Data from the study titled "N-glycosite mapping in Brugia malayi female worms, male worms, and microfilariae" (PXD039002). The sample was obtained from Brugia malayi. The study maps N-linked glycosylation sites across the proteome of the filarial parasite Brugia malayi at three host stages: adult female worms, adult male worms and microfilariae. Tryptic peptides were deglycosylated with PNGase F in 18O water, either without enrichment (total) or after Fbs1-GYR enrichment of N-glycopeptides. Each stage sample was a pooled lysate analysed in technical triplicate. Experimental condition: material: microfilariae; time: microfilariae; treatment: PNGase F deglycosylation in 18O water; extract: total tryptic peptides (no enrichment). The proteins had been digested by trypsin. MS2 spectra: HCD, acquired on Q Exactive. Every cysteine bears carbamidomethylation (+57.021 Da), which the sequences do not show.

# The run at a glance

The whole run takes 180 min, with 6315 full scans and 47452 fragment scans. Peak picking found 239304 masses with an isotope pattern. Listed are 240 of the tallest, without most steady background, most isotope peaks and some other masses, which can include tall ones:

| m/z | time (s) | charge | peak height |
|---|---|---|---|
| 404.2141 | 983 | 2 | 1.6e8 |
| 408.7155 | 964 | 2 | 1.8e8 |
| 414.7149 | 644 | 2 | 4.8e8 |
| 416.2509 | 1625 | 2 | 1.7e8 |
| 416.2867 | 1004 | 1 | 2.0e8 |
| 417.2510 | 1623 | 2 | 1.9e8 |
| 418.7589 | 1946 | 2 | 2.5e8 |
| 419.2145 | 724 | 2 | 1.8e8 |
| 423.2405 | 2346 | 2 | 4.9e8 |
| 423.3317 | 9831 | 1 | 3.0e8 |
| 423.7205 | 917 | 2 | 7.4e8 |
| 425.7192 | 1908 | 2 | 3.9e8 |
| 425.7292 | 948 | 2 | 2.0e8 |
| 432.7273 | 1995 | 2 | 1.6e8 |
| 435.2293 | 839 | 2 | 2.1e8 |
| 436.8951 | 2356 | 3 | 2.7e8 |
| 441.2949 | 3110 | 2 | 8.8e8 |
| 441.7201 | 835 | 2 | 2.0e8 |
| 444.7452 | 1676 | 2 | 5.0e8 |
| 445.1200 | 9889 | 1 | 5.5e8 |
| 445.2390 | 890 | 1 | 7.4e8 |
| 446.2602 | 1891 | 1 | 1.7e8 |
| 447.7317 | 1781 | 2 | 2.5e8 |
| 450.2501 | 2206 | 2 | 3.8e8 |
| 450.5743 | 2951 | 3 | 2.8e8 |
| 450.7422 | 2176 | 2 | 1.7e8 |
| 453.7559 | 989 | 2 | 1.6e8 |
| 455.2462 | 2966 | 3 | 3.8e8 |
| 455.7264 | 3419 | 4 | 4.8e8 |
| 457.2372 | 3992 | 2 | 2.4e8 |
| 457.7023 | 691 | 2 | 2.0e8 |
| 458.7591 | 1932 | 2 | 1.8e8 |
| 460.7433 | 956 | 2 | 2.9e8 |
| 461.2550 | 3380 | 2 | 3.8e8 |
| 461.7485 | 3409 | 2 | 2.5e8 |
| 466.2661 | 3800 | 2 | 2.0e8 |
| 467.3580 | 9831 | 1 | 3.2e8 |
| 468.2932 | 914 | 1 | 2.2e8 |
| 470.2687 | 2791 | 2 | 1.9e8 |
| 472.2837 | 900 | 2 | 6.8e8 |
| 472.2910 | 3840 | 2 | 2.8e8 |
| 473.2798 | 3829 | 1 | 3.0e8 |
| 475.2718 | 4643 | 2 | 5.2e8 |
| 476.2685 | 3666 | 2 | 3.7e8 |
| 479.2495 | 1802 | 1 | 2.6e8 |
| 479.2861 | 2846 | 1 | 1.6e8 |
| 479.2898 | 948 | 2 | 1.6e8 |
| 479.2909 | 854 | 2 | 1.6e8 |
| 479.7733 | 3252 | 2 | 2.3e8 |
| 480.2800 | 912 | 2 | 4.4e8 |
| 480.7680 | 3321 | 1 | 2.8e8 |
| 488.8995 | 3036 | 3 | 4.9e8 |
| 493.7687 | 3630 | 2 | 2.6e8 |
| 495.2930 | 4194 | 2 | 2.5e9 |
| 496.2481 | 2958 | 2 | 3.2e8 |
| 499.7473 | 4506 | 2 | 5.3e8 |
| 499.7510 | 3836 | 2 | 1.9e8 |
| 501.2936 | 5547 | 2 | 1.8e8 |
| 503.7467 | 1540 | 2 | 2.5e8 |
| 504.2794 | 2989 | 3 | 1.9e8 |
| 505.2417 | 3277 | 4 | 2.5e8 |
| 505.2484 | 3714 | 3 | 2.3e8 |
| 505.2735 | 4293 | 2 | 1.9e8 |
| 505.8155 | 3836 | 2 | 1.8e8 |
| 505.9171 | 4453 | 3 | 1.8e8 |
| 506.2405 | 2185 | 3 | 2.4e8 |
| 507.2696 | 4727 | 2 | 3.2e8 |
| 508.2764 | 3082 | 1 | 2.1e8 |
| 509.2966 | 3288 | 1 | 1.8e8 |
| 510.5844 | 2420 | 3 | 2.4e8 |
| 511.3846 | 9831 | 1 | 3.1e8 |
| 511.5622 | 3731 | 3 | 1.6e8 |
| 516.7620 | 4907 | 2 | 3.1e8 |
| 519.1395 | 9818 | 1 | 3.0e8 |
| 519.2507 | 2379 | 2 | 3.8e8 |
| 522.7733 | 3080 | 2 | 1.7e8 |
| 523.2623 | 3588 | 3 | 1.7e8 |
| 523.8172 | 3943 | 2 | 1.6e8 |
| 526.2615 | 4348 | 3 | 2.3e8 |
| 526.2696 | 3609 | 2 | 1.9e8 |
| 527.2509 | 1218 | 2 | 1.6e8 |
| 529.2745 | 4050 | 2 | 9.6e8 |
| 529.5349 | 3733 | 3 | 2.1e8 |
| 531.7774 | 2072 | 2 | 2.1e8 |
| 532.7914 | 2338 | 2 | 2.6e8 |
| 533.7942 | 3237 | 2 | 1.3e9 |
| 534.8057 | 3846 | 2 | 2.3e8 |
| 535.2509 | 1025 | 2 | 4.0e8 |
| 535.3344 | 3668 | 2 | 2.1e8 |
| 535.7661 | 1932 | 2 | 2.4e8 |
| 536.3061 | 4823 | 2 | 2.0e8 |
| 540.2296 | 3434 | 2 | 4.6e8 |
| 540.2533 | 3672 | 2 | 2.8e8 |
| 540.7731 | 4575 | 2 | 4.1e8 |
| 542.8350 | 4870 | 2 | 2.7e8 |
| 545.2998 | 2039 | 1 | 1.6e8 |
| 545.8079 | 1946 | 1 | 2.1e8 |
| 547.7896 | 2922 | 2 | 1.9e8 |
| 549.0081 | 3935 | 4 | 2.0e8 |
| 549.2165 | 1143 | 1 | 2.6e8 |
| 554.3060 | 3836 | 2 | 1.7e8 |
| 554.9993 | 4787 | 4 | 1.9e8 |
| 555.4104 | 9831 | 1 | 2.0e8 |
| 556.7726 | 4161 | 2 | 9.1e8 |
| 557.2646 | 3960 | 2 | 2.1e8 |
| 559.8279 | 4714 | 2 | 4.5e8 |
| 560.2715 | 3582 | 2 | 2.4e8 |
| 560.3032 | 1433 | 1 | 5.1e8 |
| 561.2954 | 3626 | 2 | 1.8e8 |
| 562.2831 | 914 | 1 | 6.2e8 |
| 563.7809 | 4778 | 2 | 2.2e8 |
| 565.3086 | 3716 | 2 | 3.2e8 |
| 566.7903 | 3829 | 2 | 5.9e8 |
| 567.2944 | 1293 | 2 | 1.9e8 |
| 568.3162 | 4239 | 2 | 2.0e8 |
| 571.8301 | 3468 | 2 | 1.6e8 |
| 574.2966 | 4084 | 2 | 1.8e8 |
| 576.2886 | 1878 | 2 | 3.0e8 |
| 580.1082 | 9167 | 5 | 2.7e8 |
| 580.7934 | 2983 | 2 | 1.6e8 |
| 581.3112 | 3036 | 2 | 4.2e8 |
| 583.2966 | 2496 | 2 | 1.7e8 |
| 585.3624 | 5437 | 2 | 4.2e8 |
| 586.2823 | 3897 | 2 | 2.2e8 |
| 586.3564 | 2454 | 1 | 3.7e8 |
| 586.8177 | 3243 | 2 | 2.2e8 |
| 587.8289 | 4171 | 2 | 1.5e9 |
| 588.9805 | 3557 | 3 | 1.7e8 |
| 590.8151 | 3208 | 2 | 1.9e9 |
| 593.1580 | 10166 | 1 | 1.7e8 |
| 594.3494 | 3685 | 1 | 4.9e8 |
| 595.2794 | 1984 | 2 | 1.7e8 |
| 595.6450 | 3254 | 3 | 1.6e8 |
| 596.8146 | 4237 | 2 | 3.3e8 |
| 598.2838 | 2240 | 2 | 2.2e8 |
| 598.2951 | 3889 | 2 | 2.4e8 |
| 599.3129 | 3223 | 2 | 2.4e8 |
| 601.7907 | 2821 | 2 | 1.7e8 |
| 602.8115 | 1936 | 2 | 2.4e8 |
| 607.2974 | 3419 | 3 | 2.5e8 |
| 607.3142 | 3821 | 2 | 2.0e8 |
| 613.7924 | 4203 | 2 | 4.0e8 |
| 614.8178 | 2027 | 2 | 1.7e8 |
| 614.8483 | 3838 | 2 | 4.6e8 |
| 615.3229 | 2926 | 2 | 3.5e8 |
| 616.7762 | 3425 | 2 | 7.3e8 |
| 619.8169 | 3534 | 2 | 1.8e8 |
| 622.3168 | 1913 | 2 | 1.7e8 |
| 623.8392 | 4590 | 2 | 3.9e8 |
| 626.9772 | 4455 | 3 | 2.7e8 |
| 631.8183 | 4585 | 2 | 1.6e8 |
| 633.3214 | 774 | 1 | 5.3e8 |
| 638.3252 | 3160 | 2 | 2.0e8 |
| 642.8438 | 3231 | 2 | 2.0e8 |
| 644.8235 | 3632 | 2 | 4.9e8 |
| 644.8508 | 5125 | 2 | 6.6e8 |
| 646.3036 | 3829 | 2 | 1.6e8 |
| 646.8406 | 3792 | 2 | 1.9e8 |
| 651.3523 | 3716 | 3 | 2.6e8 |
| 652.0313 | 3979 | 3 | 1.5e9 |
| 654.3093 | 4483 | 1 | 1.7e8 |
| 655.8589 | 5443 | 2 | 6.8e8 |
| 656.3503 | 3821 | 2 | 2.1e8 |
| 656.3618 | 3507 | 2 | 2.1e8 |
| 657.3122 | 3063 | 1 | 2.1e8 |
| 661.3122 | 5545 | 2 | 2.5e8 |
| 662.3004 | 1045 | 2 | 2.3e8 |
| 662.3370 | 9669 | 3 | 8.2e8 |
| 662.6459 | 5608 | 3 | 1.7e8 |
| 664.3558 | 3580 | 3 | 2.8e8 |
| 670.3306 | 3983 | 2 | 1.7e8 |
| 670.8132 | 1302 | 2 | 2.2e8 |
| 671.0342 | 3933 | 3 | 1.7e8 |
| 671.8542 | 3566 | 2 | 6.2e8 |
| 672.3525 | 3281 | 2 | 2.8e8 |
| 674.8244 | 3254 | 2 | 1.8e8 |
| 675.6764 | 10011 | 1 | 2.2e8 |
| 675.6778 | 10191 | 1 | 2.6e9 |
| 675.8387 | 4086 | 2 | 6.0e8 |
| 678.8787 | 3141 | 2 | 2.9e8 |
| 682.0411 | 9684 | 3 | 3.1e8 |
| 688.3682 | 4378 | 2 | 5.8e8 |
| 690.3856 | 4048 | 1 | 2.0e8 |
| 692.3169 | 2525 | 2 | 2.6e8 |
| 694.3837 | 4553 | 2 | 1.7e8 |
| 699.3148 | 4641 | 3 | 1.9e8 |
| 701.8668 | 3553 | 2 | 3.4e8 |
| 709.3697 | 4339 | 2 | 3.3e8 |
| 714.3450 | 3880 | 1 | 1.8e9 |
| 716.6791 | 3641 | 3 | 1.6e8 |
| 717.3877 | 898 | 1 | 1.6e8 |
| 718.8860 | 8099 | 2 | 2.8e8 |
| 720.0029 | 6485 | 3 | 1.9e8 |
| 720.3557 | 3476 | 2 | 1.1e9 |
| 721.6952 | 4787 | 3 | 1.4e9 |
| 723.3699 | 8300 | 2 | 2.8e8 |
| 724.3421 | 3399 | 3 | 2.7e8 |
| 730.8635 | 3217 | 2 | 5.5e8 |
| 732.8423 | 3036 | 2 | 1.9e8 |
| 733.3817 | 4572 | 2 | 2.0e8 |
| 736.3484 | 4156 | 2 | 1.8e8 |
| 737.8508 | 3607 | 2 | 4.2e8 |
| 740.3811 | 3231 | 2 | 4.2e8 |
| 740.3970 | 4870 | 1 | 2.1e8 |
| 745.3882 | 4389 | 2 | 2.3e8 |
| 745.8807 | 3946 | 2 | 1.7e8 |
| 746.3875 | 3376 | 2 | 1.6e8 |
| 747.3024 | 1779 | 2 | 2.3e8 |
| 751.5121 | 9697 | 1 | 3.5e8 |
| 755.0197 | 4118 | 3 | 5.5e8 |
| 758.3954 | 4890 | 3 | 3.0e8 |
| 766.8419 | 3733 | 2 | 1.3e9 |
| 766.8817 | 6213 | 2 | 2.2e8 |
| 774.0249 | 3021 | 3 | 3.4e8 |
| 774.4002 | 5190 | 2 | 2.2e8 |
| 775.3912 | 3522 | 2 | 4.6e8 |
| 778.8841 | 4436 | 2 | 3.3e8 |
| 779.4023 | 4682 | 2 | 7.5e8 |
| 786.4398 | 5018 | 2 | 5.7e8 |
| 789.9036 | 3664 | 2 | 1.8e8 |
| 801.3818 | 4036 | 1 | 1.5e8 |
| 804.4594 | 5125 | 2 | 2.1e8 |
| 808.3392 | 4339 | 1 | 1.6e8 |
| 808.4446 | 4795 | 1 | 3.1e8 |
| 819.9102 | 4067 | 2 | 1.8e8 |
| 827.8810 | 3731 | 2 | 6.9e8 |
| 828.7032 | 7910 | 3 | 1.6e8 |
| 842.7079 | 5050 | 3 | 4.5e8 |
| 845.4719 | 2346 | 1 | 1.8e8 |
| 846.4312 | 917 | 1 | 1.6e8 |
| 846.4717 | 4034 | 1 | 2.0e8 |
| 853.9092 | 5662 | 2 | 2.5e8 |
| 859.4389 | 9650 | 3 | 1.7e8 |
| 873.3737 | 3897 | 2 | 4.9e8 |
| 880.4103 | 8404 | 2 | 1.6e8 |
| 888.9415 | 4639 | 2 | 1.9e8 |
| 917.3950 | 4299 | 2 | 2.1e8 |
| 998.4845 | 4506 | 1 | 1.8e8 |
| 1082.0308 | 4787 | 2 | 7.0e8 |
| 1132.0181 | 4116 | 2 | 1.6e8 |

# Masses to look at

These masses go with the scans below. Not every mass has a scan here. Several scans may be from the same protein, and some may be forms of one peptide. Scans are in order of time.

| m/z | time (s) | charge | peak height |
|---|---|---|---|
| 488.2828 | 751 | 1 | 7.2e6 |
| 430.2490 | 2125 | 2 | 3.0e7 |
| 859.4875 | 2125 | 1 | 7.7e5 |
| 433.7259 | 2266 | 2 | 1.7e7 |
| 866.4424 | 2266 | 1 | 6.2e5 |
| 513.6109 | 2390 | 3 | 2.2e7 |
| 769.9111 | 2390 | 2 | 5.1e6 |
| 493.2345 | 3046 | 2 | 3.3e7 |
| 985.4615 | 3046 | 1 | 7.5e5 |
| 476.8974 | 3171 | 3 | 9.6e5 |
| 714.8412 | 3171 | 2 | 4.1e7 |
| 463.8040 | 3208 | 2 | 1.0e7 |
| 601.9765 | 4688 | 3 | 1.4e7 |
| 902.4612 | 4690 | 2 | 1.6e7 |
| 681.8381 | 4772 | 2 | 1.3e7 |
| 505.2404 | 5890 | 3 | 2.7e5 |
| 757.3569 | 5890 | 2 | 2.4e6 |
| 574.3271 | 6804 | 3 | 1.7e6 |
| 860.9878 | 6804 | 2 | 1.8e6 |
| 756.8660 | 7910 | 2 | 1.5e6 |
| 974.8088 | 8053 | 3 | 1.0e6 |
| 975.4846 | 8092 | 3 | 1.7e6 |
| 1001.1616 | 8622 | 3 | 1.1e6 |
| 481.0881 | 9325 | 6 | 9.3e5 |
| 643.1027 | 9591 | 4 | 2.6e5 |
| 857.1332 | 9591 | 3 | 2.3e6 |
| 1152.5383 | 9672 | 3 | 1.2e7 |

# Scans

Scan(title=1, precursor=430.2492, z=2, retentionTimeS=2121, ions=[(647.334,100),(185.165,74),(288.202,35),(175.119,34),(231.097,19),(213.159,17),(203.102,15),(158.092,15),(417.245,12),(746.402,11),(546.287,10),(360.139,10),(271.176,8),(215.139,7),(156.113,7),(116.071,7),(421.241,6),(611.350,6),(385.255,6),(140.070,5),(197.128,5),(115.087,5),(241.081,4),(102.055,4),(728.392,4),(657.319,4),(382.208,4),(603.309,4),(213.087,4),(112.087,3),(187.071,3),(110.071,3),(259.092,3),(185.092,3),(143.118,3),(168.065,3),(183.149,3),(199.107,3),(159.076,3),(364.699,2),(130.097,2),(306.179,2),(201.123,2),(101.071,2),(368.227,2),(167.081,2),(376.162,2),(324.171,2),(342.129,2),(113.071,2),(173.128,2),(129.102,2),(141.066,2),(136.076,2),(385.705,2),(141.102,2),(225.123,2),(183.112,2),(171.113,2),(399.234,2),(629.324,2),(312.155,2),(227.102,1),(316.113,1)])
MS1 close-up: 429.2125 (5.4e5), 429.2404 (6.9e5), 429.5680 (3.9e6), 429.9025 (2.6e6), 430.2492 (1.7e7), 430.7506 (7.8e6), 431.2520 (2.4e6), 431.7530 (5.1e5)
Matches:
1) LVTEEIR [near certain]
Explained peaks:
102.055	E immonium
112.087	R-NH3 immonium
158.092	y1-NH3+
173.128	internal-VT-CO
175.119	y1+
183.112	internal-VT-H2O
185.165	a2+
201.123	internal-VT
203.102	internal-TE-CO
213.087	internal-TE-H2O
213.159	b2+
231.097	internal-TE
241.081	internal-EE-H2O
259.092	internal-EE
271.176	y2-NH3+
288.202	y2+
324.171	y5++
342.129	internal-TEE-H2O
360.139	internal-TEE
364.699	y6-H2O++
399.234	y3-H2O+
417.245	y3+
421.241	p-H2O++
546.287	y4+
629.324	y5-H2O+
647.334	y5+
728.392	y6-H2O+
746.402	y6+

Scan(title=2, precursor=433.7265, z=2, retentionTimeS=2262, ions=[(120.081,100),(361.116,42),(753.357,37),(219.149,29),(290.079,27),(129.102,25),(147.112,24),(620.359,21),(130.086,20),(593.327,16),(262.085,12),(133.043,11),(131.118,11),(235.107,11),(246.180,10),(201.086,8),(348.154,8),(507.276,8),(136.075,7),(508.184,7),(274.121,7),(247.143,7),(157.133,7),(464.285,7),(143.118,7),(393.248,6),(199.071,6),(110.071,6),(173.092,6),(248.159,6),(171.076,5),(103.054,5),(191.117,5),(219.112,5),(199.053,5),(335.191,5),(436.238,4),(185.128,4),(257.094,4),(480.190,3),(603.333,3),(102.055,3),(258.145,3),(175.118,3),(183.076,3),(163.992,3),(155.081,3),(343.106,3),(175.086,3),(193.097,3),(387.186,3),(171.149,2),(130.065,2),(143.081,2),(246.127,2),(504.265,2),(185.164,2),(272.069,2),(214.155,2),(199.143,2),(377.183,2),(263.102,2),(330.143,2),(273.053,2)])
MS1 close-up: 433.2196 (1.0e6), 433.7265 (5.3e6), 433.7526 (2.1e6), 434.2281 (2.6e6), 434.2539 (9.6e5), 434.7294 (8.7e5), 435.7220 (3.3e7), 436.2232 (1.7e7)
Matches:
1) ICEAFVK [near certain]
Explained peaks:
102.055	E immonium
120.081	F immonium
129.102	y1-H2O+
130.086	y1-NH3+
133.043	C(cam) immonium
147.112	y1+
246.127	a2+
246.180	y2+
274.121	b2+
330.143	internal-EAF-H2O
343.106	internal-CEA-H2O
348.154	internal-EAF
361.116	internal-CEA
377.183	y6++
393.248	y3+
464.285	y4+
508.184	internal-CEAF
593.327	y5+
753.357	y6+
Further peaks fit a co-eluting peptide: FVIATSTK/2 at m/z 433.75, with b2+ 247.143, y2+ 248.159, y3+ 335.191, y4+ 436.238, y5+ 507.276, y6+ 620.359

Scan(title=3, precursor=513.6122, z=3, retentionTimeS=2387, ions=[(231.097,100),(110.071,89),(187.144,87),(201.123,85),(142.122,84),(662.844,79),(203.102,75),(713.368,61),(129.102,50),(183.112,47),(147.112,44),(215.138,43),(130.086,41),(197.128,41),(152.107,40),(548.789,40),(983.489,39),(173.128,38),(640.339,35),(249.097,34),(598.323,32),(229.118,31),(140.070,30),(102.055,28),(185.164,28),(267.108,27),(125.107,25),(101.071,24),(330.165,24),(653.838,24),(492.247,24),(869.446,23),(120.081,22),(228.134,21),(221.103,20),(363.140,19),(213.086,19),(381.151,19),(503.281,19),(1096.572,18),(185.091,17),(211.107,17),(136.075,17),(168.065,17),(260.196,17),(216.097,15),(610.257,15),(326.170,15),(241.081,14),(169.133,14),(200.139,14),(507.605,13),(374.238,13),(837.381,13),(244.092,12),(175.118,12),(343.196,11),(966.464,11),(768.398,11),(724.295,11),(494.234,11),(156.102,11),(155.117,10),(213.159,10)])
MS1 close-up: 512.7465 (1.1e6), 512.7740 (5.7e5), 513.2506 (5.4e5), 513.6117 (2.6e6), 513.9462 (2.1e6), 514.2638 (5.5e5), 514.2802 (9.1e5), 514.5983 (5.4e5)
Matches:
1) LTEVINTQHENIK [near certain]
Explained peaks:
101.071	Q immonium
102.055	E immonium
110.071	H immonium
129.102	y1-H2O+
130.086	y1-NH3+
147.112	y1+
185.164	internal-VI-CO
187.144	a2+
197.128	b2-H2O+
200.139	internal-IN-CO
201.123	internal-EV-CO
203.102	internal-TE-CO
211.107	internal-EV-H2O
213.086	internal-TE-H2O
213.159	internal-VI
215.138	b2+
216.097	internal-NT
228.134	internal-IN
229.118	internal-EV
231.097	internal-TE
244.092	internal-EN
249.097	internal-HE-H2O
260.196	y2+
267.108	internal-HE
326.170	b3-H2O+
330.165	internal-TEV
363.140	internal-HEN-H2O
374.238	y3+
381.151	internal-HEN
492.247	y8++
494.234	internal-HENI
503.281	y4+
507.605	p-H2O+++
548.789	y9++
598.323	y10++
640.339	y5+
653.838	y11-H2O++
662.844	y11++
713.368	y12++
768.398	y6+
869.446	y7+
966.464	y8-NH3+
983.489	y8+
1096.572	y9+

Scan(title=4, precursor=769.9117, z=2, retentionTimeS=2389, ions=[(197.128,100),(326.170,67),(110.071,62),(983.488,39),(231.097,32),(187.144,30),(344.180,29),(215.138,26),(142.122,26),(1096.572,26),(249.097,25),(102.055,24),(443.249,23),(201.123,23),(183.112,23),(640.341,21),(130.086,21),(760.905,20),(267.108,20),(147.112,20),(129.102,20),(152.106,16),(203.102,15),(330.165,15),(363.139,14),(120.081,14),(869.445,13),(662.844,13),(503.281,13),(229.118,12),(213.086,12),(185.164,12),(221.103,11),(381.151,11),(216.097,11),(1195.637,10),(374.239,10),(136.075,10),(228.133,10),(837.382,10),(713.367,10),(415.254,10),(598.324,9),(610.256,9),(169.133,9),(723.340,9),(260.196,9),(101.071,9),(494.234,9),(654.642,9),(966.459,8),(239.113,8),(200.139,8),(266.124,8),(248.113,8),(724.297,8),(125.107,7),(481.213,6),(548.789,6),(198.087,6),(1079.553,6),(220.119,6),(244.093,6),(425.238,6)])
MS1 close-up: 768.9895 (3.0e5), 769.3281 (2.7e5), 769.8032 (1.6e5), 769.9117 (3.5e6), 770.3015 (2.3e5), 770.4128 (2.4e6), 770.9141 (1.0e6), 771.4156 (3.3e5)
Same neutral mass as scan 3, at another charge and at about the same time. Recurring here: scan 3's y5+, y7+, y8+, y9+, y9++, y10++, y11++ and y12++.
Matches:
1) LTEVINTQHENIK [near certain]
Explained peaks:
101.071	Q immonium
102.055	E immonium
110.071	H immonium
129.102	y1-H2O+
130.086	y1-NH3+
147.112	y1+
187.144	a2+
197.128	b2-H2O+
198.087	internal-NT-H2O
200.139	internal-IN-CO
201.123	internal-EV-CO
203.102	internal-TE-CO
213.086	internal-TE-H2O
215.138	b2+
216.097	internal-NT
228.133	internal-IN
229.118	internal-EV
231.097	internal-TE
239.113	internal-HE-CO
244.093	internal-EN
249.097	internal-HE-H2O
260.196	y2+
266.124	internal-QH
267.108	internal-HE
326.170	b3-H2O+
330.165	internal-TEV
344.180	b3+
363.139	internal-HEN-H2O
374.239	y3+
381.151	internal-HEN
415.254	a4+
425.238	b4-H2O+
443.249	b4+
481.213	internal-NTQH
494.234	internal-HENI
503.281	y4+
548.789	y9++
598.324	y10++
640.341	y5+
662.844	y11++
713.367	y12++
760.905	p-H2O++
869.445	y7+
966.459	y8-NH3+
983.488	y8+
1079.553	y9-NH3+
1096.572	y9+
1195.637	y10+

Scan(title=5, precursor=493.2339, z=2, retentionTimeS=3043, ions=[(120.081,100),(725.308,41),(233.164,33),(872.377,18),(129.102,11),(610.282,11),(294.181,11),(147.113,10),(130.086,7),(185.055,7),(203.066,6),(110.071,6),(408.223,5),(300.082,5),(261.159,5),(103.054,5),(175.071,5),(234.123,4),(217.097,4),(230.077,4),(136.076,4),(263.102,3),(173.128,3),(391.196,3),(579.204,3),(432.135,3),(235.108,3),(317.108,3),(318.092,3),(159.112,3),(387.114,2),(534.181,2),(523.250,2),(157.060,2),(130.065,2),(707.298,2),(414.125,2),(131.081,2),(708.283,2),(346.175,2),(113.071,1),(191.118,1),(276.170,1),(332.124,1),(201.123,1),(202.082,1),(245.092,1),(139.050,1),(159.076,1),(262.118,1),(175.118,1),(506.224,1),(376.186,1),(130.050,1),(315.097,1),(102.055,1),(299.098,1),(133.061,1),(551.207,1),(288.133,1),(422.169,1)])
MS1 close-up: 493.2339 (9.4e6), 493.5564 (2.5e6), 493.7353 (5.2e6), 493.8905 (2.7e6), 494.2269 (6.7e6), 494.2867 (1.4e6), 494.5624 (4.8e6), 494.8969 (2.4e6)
Matches:
1) LFDSDNFK [near certain]
Explained peaks:
120.081	F immonium
129.102	y1-H2O+
130.086	y1-NH3+
147.113	y1+
175.071	internal-DS-CO
185.055	internal-DS-H2O
202.082	internal-DN-CO
203.066	internal-DS
230.077	internal-DN
233.164	a2+
234.123	internal-NF-CO
235.108	internal-FD-CO
261.159	b2+
262.118	internal-NF
263.102	internal-FD
276.170	y2-H2O+
294.181	y2+
299.098	internal-SDN-H2O
300.082	internal-DSD-H2O
317.108	internal-SDN
318.092	internal-DSD
376.186	b3+
391.196	y3-NH3+
408.223	y3+
432.135	internal-DSDN
506.224	y4-NH3+
523.250	y4+
610.282	y5+
707.298	y6-H2O+
708.283	y6-NH3+
725.308	y6+
872.377	y7+

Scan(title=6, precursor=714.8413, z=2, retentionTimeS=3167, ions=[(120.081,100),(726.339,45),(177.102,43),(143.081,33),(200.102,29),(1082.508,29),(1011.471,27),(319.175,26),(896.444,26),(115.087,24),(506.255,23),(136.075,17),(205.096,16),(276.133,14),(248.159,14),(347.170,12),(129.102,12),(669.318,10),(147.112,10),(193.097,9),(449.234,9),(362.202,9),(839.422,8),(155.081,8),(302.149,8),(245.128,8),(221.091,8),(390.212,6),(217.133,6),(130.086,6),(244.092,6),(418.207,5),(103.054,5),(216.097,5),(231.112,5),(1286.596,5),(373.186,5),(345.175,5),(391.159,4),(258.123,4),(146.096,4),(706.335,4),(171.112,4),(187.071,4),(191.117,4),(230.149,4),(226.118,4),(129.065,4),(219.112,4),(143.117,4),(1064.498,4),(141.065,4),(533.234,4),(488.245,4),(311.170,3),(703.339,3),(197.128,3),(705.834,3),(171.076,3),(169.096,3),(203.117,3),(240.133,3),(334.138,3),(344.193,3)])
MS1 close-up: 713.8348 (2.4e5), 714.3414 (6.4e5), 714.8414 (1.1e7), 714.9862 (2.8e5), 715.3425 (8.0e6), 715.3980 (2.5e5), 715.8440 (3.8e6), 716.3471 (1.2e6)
Matches:
1) AAGFADGLGYGSNTK [near certain]
Explained peaks:
115.087	a2+
120.081	F immonium
129.065	internal-AG
129.102	y1-H2O+
130.086	y1-NH3+
136.075	Y immonium
143.081	b2+
143.117	internal-GL-CO
147.112	y1+
171.112	internal-GL
177.102	internal-GF-CO
187.071	internal-AD
191.117	internal-FA-CO
193.097	internal-GY-CO
200.102	b3+
205.096	internal-GF
216.097	internal-NT
219.112	internal-FA
221.091	internal-GY
230.149	y2-H2O+
244.092	internal-ADG
248.159	y2+
276.133	internal-AGF
319.175	a4+
334.138	internal-FAD
344.193	y3-H2O+
345.175	y3-NH3+
347.170	b4+
362.202	y3+
390.212	a5+
391.159	internal-GFAD
418.207	b5+
449.234	y4+
488.245	y5-H2O+
506.255	y5+
533.234	b6+
669.318	y6+
703.339	b8+
705.834	p-H2O++
706.335	p-H2O++ M+1
726.339	y7+
839.422	y8+
896.444	y9+
1011.471	y10+
1064.498	y11-H2O+
1082.508	y11+
1286.596	y13+

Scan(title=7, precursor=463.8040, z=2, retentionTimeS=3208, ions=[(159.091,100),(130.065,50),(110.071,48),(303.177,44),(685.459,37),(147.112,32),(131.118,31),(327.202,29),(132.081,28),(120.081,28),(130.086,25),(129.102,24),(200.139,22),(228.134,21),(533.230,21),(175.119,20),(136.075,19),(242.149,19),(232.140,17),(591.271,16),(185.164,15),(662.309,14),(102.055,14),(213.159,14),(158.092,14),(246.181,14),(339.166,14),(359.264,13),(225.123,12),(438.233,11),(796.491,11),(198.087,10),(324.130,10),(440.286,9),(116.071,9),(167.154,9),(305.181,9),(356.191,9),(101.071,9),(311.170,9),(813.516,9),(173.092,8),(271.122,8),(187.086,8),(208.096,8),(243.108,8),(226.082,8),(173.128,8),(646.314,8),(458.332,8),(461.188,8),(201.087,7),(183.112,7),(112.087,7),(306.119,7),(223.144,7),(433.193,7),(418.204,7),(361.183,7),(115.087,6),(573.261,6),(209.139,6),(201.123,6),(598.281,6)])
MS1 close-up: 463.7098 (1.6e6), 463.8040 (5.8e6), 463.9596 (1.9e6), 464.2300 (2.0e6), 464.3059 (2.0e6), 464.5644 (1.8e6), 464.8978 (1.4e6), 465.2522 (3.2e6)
Matches:
1) LQNLVLVK [near certain]
Explained peaks:
101.071	Q immonium
129.102	y1-H2O+
130.086	y1-NH3+
147.112	y1+
225.123	b2-NH3+
242.149	b2+
246.181	y2+
339.166	b3-NH3+
356.191	b3+
359.264	y3+
458.332	y4+
685.459	y6+
796.491	y7-NH3+
813.516	y7+
Further peaks fit a co-eluting peptide: GEHHVADSWWIDDQR/4 at m/z 463.46, with y1+ 175.119, y2+ 303.177, b3+ 324.130, y3+ 418.204, b4+ 461.188, y4+ 533.230, y5+ 646.314

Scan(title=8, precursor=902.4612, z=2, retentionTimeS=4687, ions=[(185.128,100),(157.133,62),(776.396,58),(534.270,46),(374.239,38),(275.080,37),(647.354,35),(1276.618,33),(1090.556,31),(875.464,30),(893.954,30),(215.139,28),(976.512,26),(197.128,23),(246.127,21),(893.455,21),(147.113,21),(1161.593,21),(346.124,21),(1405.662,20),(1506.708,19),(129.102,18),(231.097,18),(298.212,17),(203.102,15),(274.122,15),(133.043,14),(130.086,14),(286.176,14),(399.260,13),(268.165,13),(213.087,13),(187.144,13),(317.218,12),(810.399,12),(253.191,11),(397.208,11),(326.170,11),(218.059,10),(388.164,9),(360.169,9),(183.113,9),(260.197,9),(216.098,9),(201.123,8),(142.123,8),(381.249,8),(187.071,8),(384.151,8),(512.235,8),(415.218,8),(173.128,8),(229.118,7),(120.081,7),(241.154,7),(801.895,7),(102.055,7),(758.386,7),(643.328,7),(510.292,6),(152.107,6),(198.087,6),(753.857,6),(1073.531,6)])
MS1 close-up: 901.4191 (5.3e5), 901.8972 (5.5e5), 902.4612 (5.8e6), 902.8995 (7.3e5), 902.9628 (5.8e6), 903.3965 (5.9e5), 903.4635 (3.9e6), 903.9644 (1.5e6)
Matches:
1) IALTEDANTVELCGGLK [near certain]
Explained peaks:
102.055	E immonium
129.102	y1-H2O+
130.086	y1-NH3+
133.043	C(cam) immonium
147.113	y1+
157.133	a2+
173.128	internal-TV-CO
183.113	internal-TV-H2O
185.128	b2+
187.071	internal-DA
187.144	internal-LT-CO
197.128	internal-LT-H2O
198.087	internal-NT-H2O
201.123	internal-TV
203.102	internal-TE-CO
213.087	internal-TE-H2O
215.139	internal-LT
216.098	internal-NT
218.059	internal-CG
229.118	internal-VE
231.097	internal-TE
246.127	internal-LC-CO
260.197	y2+
268.165	internal-ALT-H2O
274.122	internal-LC
275.080	internal-CGG
286.176	internal-ALT
298.212	b3+
317.218	y3+
346.124	internal-TED
374.239	y4+
381.249	b4-H2O+
388.164	internal-LCGG
399.260	b4+
415.218	internal-ALTE
510.292	b5-H2O+
534.270	y5+
643.328	b6+
647.354	y6+
753.857	y14++
758.386	y7-H2O+
776.396	y7+
810.399	y15++
875.464	y8+
893.455	p-H2O++
893.954	p-NH3++
976.512	y9+
1073.531	y10-NH3+
1090.556	y10+
1161.593	y11+
1276.618	y12+
1405.662	y13+
1506.708	y14+

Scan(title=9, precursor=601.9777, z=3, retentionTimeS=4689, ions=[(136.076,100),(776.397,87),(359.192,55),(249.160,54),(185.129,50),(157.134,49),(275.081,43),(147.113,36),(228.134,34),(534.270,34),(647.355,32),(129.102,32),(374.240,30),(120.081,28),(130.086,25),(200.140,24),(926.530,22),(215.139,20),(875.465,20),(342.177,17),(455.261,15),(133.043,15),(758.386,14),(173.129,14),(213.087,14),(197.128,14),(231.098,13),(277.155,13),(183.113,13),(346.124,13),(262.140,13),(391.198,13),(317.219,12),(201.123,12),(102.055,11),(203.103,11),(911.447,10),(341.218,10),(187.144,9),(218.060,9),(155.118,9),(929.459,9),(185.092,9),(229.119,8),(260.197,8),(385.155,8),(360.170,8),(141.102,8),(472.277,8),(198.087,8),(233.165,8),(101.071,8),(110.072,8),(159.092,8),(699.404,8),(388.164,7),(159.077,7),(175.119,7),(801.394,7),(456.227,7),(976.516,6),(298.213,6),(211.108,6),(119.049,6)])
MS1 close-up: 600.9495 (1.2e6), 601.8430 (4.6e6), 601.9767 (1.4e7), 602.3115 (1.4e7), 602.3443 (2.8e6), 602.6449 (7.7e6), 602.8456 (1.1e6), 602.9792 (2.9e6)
The same neutral mass as scan 8, in a different charge state and at about the same time. Recurring here: scan 8's y2+, y3+, y4+, y5+, y6+, y7+, y8+ and y9+.
Matches:
1) IALTEDANTVELCGGLK [near certain]
Explained peaks:
102.055	E immonium
129.102	y1-H2O+
130.086	y1-NH3+
133.043	C(cam) immonium
147.113	y1+
157.134	a2+
185.129	b2+
228.134	internal-GGL
260.197	y2+
275.081	internal-CGG
298.213	b3+
317.219	y3+
346.124	internal-TED
374.240	y4+
388.164	internal-LCGG
534.270	y5+
647.355	y6+
758.386	y7-H2O+
776.397	y7+
801.394	y15-H2O++
875.465	y8+
911.447	b9-H2O+
929.459	b9+
976.516	y9+

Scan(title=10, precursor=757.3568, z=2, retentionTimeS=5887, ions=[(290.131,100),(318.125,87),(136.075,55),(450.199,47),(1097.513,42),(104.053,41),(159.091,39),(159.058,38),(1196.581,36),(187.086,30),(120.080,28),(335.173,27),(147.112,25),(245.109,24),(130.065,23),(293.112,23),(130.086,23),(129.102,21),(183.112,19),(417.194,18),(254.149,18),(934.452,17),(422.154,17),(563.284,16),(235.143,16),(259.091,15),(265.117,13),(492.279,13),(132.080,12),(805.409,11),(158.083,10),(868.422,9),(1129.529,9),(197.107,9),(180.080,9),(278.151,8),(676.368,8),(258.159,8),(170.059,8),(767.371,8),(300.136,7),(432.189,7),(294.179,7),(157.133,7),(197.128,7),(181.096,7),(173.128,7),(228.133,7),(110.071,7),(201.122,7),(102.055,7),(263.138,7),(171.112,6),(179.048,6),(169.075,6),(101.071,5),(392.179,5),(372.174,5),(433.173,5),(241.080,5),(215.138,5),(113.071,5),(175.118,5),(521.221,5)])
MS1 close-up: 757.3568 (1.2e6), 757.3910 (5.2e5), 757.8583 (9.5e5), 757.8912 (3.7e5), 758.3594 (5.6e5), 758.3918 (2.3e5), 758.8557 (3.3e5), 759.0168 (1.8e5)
Matches:
1) MWVYEEIIN[Deamidated]GMK [near certain]
Explained peaks:
102.055	E immonium
104.053	M immonium
129.102	y1-H2O+
130.086	y1-NH3+
136.075	Y immonium
147.112	y1+
159.091	W immonium
235.143	internal-VY-CO
241.080	internal-EE-H2O
259.091	internal-EE
263.138	internal-VY
265.117	internal-YE-CO
278.151	y2+
290.131	a2+
293.112	internal-YE
318.125	b2+
335.173	y3+
372.174	internal-EEI
392.179	internal-VYE
417.194	b3+
422.154	internal-YEE
432.189	y4-H2O+
433.173	y4-NH3+
450.199	y4+
521.221	internal-VYEE
563.284	y5+
676.368	y6+
805.409	y7+
934.452	y8+
1097.513	y9+
1196.581	y10+

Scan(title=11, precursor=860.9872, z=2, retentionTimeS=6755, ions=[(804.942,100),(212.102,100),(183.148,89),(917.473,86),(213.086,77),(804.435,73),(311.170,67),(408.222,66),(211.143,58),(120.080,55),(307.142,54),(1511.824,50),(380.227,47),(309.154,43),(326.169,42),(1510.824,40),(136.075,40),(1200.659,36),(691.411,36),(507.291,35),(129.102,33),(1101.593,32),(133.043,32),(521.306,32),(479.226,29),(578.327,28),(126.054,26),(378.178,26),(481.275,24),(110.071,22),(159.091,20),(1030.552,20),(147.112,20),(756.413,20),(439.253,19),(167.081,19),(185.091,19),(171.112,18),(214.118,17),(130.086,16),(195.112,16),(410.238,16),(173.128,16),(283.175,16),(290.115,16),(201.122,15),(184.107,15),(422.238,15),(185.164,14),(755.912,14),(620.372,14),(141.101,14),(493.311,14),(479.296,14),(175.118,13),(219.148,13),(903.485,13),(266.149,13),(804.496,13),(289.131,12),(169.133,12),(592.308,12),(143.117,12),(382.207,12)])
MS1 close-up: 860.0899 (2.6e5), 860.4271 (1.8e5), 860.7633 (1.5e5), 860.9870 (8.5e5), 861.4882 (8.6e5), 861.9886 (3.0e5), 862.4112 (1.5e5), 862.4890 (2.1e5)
Matches:
1) LPPNVVAIPDLLTACK [near certain]
Explained peaks:
129.102	y1-H2O+
130.086	y1-NH3+
133.043	C(cam) immonium
147.112	y1+
183.148	a2+
211.143	b2+
289.131	y2-H2O+
290.115	y2-NH3+
307.142	y2+
309.154	internal-PPN
311.170	internal-PNV
326.169	internal-IPD
378.178	y3+
408.222	internal-PPNV
410.238	internal-PNVV
422.238	b4+
439.253	internal-IPDL
479.226	y4+
481.275	internal-PNVVA
493.311	a5+
507.291	internal-PPNVV
521.306	b5+
578.327	internal-PPNVVA
592.308	y5+
620.372	b6+
691.411	b7+
755.912	y14++
756.413	y14++ M+1
804.435	y15++
804.496	b8+
804.942	y15++ M+1
917.473	y8+
1030.552	y9+
1101.593	y10+
1200.659	y11+
1510.824	y14+
1511.824	y14+ M+1

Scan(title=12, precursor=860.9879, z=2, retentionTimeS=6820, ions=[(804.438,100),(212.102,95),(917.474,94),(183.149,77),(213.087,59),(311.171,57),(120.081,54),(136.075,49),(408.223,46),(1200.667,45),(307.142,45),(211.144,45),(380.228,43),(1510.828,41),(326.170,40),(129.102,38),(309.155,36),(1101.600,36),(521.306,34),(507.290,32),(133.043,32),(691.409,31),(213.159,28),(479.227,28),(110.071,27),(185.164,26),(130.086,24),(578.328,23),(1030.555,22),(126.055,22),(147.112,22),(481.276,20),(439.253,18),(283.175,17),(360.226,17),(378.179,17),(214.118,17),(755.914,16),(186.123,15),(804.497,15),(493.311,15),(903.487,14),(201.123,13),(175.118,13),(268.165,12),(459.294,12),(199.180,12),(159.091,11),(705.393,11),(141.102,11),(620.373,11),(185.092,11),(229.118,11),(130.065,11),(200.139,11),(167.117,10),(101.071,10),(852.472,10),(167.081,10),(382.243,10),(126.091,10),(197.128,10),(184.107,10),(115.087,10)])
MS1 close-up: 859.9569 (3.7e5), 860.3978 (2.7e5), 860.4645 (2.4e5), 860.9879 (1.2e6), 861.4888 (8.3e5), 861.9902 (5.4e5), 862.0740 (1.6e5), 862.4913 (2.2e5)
The same precursor as scan 11. Recurring here: scan 11's y4+, y8+, y9+, y10+, y11+, y14+, y14++ and y15++.
Matches:
1) LPPNVVAIPDLLTACK [near certain]
Explained peaks:
129.102	y1-H2O+
130.086	y1-NH3+
133.043	C(cam) immonium
147.112	y1+
183.149	a2+
184.107	internal-PN-CO
185.092	internal-PD-CO
186.123	internal-NV-CO
201.123	internal-DL-CO
211.144	b2+
212.102	internal-PN
213.087	internal-PD
214.118	internal-NV
229.118	internal-DL
307.142	y2+
309.155	internal-PPN
311.171	internal-PNV
326.170	internal-IPD
378.179	y3+
408.223	internal-PPNV
439.253	internal-IPDL
479.227	y4+
481.276	internal-PNVVA
493.311	a5+
507.290	internal-PPNVV
521.306	b5+
578.328	internal-PPNVVA
620.373	b6+
691.409	b7+
705.393	y6+
755.914	y14++
804.438	y15++
804.497	b8+
852.472	p-NH3++
917.474	y8+
1030.555	y9+
1101.600	y10+
1200.667	y11+
1510.828	y14+

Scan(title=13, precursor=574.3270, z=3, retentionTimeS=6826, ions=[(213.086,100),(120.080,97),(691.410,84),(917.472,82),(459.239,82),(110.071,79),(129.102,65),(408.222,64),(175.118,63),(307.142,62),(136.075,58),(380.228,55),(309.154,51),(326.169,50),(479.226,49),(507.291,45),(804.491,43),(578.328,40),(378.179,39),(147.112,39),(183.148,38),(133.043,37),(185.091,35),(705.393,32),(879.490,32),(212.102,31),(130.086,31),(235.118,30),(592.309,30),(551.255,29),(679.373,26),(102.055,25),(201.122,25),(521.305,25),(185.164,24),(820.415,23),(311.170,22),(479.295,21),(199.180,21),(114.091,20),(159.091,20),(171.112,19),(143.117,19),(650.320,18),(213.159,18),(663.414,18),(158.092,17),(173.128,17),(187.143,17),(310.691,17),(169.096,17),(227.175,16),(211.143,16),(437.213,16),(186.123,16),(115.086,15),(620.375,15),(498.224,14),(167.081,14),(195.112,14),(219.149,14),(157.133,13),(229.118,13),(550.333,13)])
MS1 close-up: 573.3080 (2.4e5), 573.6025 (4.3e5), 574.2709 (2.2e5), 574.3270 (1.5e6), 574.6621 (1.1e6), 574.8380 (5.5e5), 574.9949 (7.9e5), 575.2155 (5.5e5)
Same neutral mass as scan 11, in a different charge state. Shared peaks include that scan's b7+, b8+, y1+, y2+, y3+, y4+, y5+ and y8+.
Matches:
1) LPPNVVAIPDLLTACK [near certain]
Explained peaks:
129.102	y1-H2O+
130.086	y1-NH3+
133.043	C(cam) immonium
147.112	y1+
183.148	a2+
211.143	b2+
307.142	y2+
309.154	internal-PPN
311.170	internal-PNV
326.169	internal-IPD
378.179	y3+
408.222	internal-PPNV
459.239	y8++
479.226	y4+
507.291	internal-PPNVV
521.305	b5+
578.328	internal-PPNVVA
592.309	y5+
620.375	b6+
663.414	a7+
691.410	b7+
705.393	y6+
804.491	b8+
820.415	y7+
917.472	y8+

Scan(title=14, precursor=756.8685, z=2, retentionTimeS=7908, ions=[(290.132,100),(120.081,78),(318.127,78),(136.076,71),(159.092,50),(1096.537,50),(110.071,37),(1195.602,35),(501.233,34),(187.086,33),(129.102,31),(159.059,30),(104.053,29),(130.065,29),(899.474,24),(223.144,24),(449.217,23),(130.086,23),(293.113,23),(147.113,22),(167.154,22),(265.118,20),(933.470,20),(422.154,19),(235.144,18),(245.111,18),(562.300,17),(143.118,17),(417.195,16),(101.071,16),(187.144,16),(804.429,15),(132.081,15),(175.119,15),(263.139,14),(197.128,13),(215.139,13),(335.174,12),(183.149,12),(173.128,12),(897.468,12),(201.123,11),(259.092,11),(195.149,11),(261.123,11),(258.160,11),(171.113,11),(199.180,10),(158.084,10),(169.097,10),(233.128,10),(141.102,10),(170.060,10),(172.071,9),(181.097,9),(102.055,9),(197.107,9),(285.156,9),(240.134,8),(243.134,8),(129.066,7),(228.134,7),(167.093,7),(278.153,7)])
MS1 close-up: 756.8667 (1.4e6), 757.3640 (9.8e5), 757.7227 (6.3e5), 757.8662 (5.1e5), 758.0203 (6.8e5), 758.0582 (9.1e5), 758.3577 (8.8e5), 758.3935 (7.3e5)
Against scan 10, this peptide measures about 0.98 Da lighter. Recurring here: that scan's b2+, b3+, y1+, y2+ and y3+. Shifted by that mass: scan 10's y4+ to 449.217, y5+ to 562.300, y7+ to 804.429, y8+ to 933.470, y9+ to 1096.537.
Matches:
1) MWVYEEIINGMK [near certain]
Explained peaks:
102.055	E immonium
104.053	M immonium
129.102	y1-H2O+
130.086	y1-NH3+
136.076	Y immonium
147.113	y1+
159.092	W immonium
172.071	internal-NG
215.139	internal-EI-CO
228.134	internal-IN
235.144	internal-VY-CO
243.134	internal-EI
259.092	internal-EE
261.123	y2-NH3+
263.139	internal-VY
265.118	internal-YE-CO
278.153	y2+
285.156	internal-ING
290.132	a2+
293.113	internal-YE
318.127	b2+
335.174	y3+
417.195	b3+
422.154	internal-YEE
449.217	y4+
562.300	y5+
804.429	y7+
933.470	y8+
1096.537	y9+
1195.602	y10+

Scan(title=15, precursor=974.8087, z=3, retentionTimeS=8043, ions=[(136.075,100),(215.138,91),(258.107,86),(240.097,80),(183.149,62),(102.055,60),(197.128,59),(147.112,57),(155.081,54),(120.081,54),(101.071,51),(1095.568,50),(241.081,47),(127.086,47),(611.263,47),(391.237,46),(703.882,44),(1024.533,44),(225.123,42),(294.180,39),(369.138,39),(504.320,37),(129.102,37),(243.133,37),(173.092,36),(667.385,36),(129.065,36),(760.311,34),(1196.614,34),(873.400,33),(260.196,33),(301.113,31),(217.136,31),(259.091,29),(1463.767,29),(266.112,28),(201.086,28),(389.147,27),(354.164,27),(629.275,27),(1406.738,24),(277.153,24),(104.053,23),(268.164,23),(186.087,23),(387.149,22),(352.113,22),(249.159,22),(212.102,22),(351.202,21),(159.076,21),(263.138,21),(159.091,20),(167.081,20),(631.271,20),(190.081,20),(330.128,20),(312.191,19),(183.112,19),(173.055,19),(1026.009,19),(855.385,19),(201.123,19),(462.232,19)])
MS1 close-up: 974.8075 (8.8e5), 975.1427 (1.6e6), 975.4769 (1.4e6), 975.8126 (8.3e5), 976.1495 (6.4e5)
Matches:
1) ELEQEMLN[Deamidated]GQSAQGPLTAEEVYLMLK [likely]
2) ELEQEMLNGQ[Deamidated]SAQGPLTAEEVYLMLK [long shot]
3) ELEQEMLNGQSAQ[Deamidated]GPLTAEEVYLMLK [long shot]
Explained peaks, assuming the first:
101.071	Q immonium
102.055	a1+
104.053	M immonium
127.086	internal-GP-CO
129.102	y1-H2O+
136.075	Y immonium
147.112	y1+
155.081	internal-GP
159.076	internal-SA
173.055	internal-N[Deamidated]G
173.092	internal-TA
186.087	internal-GQ
201.086	internal-AE
215.138	a2+
225.123	b2-H2O+
240.097	internal-EQ-H2O
241.081	internal-EE-H2O
243.133	b2+
249.159	internal-YL-CO
258.107	internal-EQ
259.091	internal-EE
260.196	y2+
263.138	internal-VY
268.164	internal-GPL
277.153	internal-YL
294.180	internal-PLT-H2O
301.113	internal-N[Deamidated]GQ
312.191	internal-PLT
330.128	internal-AEE
354.164	b3-H2O+
369.138	internal-EQE-H2O
387.149	internal-EQE
389.147	internal-QEM
391.237	y3+
504.320	y4+
611.263	b5-H2O+
629.275	b5+
667.385	y5+
703.882	y12++
760.311	b6+
855.385	b7-H2O+
873.400	b7+
1024.533	y8+
1095.568	y9+
1196.614	y10+
1406.738	y12+
1463.767	y13+

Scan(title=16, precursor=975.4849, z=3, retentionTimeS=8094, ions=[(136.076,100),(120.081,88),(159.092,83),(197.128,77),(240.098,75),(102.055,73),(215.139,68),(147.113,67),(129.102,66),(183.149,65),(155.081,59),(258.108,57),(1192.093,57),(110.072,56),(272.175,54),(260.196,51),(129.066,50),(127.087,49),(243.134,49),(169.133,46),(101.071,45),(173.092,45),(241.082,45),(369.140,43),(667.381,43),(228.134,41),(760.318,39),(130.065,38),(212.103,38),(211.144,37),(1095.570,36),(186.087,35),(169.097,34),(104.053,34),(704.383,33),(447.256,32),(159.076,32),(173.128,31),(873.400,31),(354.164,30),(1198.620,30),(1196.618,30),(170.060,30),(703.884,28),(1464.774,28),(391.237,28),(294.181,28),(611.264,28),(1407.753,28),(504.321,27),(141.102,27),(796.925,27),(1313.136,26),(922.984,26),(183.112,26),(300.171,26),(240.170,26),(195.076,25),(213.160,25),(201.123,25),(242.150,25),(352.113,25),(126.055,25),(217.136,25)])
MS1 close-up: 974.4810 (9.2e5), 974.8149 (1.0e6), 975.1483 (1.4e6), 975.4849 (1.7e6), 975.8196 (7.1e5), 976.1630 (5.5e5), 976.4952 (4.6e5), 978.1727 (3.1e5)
Matches:
1) ELEQEMLNGQSAQGPLTAEEVYLMLK isolated at M+3 [very likely]
Explained peaks:
101.071	Q immonium
102.055	a1+
104.053	M immonium
129.102	y1-H2O+
136.076	Y immonium
147.113	y1+
215.139	a2+
243.134	b2+
260.196	y2+
354.164	b3-H2O+
391.237	y3+
504.321	y4+
611.264	b5-H2O+
667.381	y5+
703.884	y12++
704.383	y12++ M+1
760.318	b6+
873.400	b7+
1095.570	y9+
1196.618	y10+

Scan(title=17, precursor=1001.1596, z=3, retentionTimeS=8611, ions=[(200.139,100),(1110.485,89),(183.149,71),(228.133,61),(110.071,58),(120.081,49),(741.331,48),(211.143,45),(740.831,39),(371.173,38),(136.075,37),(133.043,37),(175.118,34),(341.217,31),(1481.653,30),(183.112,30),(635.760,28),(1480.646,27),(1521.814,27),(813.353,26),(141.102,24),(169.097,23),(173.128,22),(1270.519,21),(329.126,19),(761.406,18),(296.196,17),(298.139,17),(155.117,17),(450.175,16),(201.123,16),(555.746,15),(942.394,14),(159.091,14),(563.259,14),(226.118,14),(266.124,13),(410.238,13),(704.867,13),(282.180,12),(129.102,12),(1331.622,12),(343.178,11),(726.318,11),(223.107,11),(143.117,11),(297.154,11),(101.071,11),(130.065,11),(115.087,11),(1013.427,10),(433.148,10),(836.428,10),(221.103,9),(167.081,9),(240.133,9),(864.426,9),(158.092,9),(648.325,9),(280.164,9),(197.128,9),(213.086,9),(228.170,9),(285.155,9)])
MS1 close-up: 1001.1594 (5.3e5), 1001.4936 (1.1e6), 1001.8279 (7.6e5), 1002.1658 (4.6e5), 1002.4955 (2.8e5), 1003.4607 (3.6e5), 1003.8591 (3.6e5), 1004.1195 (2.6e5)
Matches:
1) NLISLGGQHQGVFGLPLCPAESYICDR [near certain]
Explained peaks:
101.071	Q immonium
110.071	H immonium
120.081	F immonium
133.043	C(cam) immonium
136.075	Y immonium
141.102	internal-PA-CO
158.092	y1-NH3+
169.097	internal-PA
173.128	internal-IS-CO
175.118	y1+
183.112	internal-IS-H2O
183.149	internal-LP-CO
200.139	a2+
201.123	internal-IS
211.143	internal-LP
228.133	b2+
266.124	internal-QH
285.155	internal-QGV
298.139	internal-PAE
329.126	internal-CPA
341.217	b3+
371.173	internal-PLC
410.238	b4-H2O+
433.148	y3-NH3+
450.175	y3+
555.746	y9++
563.259	y4+
635.760	y10++
704.867	b14++
726.318	y5+
740.831	y12++
741.331	y12++ M+1
761.406	b15++
813.353	y6+
942.394	y7+
1013.427	y8+
1110.485	y9+
1270.519	y10+
1480.646	y12+
1481.653	y12+ M+1
1521.814	b15+

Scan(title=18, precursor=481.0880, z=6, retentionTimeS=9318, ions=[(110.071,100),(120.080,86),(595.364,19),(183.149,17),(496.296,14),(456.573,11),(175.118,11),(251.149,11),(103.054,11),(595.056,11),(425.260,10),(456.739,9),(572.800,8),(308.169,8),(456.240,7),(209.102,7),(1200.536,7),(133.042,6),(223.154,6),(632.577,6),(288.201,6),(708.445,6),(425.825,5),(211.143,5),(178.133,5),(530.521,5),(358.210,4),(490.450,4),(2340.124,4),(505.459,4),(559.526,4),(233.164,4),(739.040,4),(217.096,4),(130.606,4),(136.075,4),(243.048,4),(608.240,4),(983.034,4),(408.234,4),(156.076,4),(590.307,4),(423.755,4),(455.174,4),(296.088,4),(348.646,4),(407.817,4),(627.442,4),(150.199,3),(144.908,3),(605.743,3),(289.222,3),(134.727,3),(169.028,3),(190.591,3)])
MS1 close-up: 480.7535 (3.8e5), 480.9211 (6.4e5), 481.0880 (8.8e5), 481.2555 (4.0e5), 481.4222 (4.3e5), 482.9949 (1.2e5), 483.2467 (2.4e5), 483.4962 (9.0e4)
Matches:
1) FPLFSAVHQICQGHISPDHLVAHLR isolated at M+2 [very likely]
Explained peaks:
110.071	H immonium
120.080	F immonium
133.042	C(cam) immonium
175.118	y1+
183.149	internal-PL-CO
209.102	internal-AH
211.143	internal-PL
223.154	internal-HI-CO
251.149	internal-HI
288.201	y2+
308.169	internal-AVH
358.210	b3+
408.234	y3-NH3+
425.260	y3+
456.240	y24^6
496.296	y4+
595.364	y5+
708.445	y6+

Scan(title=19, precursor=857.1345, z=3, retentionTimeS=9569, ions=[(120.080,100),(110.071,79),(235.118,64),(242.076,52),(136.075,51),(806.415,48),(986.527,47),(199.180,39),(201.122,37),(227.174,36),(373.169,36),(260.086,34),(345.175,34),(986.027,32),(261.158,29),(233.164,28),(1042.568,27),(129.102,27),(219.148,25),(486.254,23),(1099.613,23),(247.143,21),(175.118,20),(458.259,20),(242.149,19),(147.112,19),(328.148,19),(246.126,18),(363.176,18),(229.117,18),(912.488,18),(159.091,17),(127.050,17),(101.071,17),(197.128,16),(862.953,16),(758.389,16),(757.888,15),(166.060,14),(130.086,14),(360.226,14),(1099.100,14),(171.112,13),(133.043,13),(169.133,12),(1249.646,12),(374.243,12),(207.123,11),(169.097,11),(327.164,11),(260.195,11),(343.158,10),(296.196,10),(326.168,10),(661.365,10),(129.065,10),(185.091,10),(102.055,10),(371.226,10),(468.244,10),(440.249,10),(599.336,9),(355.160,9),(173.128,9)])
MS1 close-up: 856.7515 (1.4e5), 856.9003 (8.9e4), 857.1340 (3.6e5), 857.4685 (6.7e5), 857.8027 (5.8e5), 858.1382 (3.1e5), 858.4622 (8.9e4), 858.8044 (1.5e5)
Matches:
1) GSDILIFVIPHQFVENVCIQLK [near certain]
Explained peaks:
101.071	Q immonium
102.055	E immonium
110.071	H immonium
120.080	F immonium
127.050	b2-H2O+
129.102	y1-H2O+
130.086	y1-NH3+
133.043	C(cam) immonium
147.112	y1+
199.180	internal-IL-CO
201.122	internal-DI-CO
207.123	internal-PH-CO
219.148	internal-FV-CO
227.174	internal-IL
229.117	internal-DI
233.164	internal-IF-CO
235.118	internal-PH
242.076	b3-H2O+
242.149	internal-IQ
247.143	internal-FV
260.086	b3+
260.195	y2+
261.158	internal-IF
343.158	internal-VEN
345.175	a4+
355.160	b4-H2O+
360.226	internal-IFV
363.176	internal-PHQ
371.226	y3-NH3+
373.169	b4+
374.243	internal-LIF
458.259	a5+
468.244	b5-H2O+
486.254	b5+
599.336	b6+
661.365	y5+
757.888	y12++
758.389	y12++ M+1
806.415	y13++
862.953	y14++
912.488	y15++
986.027	y16++
986.527	y16++ M+1
1042.568	y17++
1099.100	y18++
1249.646	y10+

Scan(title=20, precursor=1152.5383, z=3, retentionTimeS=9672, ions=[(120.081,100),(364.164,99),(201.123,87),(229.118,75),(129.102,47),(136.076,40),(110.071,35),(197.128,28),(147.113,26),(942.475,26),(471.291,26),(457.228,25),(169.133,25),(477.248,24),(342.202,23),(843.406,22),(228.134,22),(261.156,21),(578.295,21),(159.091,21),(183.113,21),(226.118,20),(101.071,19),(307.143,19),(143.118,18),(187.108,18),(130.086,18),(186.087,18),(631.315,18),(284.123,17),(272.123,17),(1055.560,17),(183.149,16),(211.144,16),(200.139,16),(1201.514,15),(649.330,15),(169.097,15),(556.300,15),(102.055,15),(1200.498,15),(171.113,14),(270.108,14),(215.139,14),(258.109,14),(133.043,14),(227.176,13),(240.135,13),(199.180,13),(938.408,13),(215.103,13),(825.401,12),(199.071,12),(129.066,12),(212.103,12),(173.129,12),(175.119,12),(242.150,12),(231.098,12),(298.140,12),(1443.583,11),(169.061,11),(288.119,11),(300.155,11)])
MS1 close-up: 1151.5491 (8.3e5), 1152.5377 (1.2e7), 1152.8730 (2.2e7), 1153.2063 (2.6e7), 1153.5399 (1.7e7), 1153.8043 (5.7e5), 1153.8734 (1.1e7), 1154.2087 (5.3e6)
Matches:
1) DLLDVDTAVLMGANLATEVANEDFCEATIGCK [near certain]
Explained peaks:
101.071	internal-GA-CO
102.055	E immonium
120.081	F immonium
129.066	internal-GA
129.102	y1-H2O+
130.086	y1-NH3+
133.043	C(cam) immonium
143.118	internal-AV-CO
147.113	y1+
171.113	internal-AV
186.087	internal-AN
187.108	internal-DV-CO
197.128	internal-TI-H2O
199.180	internal-LL-CO
200.139	internal-NL-CO
201.123	a2+
215.103	internal-DV
215.139	internal-TI
227.176	internal-LL
228.134	internal-NL
229.118	b2+
231.098	internal-TE
270.108	internal-DTA-H2O
288.119	internal-DTA
300.155	internal-EVA
307.143	y2+
342.202	b3+
364.164	y3+
457.228	b4+
477.248	y4+
556.300	b5+
578.295	y5+
649.330	y6+
825.401	b8-H2O+
843.406	b8+
938.408	y8+
942.475	b9+
1055.560	b10+
1200.498	y10+
1443.583	y12+

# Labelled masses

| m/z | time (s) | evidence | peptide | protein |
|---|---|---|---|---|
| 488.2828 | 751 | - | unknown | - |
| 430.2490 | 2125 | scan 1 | LVTEEIR | Glycerol-3-phosphate dehydrogenase [NAD(+)] (A0A1I9G4K6) |
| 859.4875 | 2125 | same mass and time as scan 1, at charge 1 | LVTEEIR | Glycerol-3-phosphate dehydrogenase [NAD(+)] (A0A1I9G4K6) |
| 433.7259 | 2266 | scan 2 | ICEAFVK | Glycerol-3-phosphate dehydrogenase [NAD(+)] (A0A1I9G4K6) |
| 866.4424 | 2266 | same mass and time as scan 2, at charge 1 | ICEAFVK | Glycerol-3-phosphate dehydrogenase [NAD(+)] (A0A1I9G4K6) |
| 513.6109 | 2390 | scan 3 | LTEVINTQHENIK | Glycerol-3-phosphate dehydrogenase [NAD(+)] (A0A1I9G4K6) |
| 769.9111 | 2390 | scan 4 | LTEVINTQHENIK | Glycerol-3-phosphate dehydrogenase [NAD(+)] (A0A1I9G4K6) |
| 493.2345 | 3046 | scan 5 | LFDSDNFK | Glycerol-3-phosphate dehydrogenase [NAD(+)] (A0A1I9G4K6) |
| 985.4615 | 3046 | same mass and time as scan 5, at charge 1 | LFDSDNFK | Glycerol-3-phosphate dehydrogenase [NAD(+)] (A0A1I9G4K6) |
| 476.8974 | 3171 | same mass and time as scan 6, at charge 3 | AAGFADGLGYGSNTK | Glycerol-3-phosphate dehydrogenase [NAD(+)] (A0A1I9G4K6) |
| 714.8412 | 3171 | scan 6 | AAGFADGLGYGSNTK | Glycerol-3-phosphate dehydrogenase [NAD(+)] (A0A1I9G4K6) |
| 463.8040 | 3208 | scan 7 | LQNLVLVK | bma-ppt-1 |
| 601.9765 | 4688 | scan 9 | IALTEDANTVELCGGLK | Glycerol-3-phosphate dehydrogenase [NAD(+)] (A0A1I9G4K6) |
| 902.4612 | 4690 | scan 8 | IALTEDANTVELCGGLK | Glycerol-3-phosphate dehydrogenase [NAD(+)] (A0A1I9G4K6) |
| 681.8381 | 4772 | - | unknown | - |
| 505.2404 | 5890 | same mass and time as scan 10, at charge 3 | MWVYEEIIN[Deamidated]GMK | Glycerol-3-phosphate dehydrogenase [NAD(+)] (A0A1I9G4K6) |
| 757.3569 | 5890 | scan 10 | MWVYEEIIN[Deamidated]GMK | Glycerol-3-phosphate dehydrogenase [NAD(+)] (A0A1I9G4K6) |
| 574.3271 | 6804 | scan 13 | LPPNVVAIPDLLTACK | Glycerol-3-phosphate dehydrogenase [NAD(+)] (A0A1I9G4K6) |
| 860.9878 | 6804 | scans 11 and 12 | LPPNVVAIPDLLTACK | Glycerol-3-phosphate dehydrogenase [NAD(+)] (A0A1I9G4K6) |
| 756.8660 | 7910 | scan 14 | MWVYEEIINGMK | Glycerol-3-phosphate dehydrogenase [NAD(+)] (A0A1I9G4K6) |
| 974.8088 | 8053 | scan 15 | ELEQEMLN[Deamidated]GQSAQGPLTAEEVYLMLK (uncertain) | Glycerol-3-phosphate dehydrogenase [NAD(+)] (A0A1I9G4K6) |
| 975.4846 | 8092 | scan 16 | ELEQEMLNGQSAQGPLTAEEVYLMLK isolated at M+3 | Glycerol-3-phosphate dehydrogenase [NAD(+)] (A0A1I9G4K6) |
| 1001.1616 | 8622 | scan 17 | NLISLGGQHQGVFGLPLCPAESYICDR | bma-ppt-1 |
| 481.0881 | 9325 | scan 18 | FPLFSAVHQICQGHISPDHLVAHLR isolated at M+2 | Glycerol-3-phosphate dehydrogenase [NAD(+)] (A0A1I9G4K6) |
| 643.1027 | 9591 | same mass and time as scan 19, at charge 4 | GSDILIFVIPHQFVENVCIQLK | Glycerol-3-phosphate dehydrogenase [NAD(+)] (A0A1I9G4K6) |
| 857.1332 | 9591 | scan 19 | GSDILIFVIPHQFVENVCIQLK | Glycerol-3-phosphate dehydrogenase [NAD(+)] (A0A1I9G4K6) |
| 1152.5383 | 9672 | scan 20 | DLLDVDTAVLMGANLATEVANEDFCEATIGCK | Glycerol-3-phosphate dehydrogenase [NAD(+)] (A0A1I9G4K6) |

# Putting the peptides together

- Scans 1, 2, 3, 4, 5, 6, 8, 9, 10, 11, 12, 13, 14, 15, 16, 18, 19 and 20: 12 peptides of Glycerol-3-phosphate dehydrogenase [NAD(+)] (Bm13970, A0A1I9G4K6). These scans cover residues 60-84, 91-128, 155-193, 205-229, 235-249, 297-303, 310-335 and 337-361 of its 367 residues.
- Scans 7 and 17: 2 peptides of Palmitoyl-protein thioesterase 1 (bma-ppt-1, A0A0K0J1N7). These scans cover residues 141-167 and 227-234 of its 312 residues.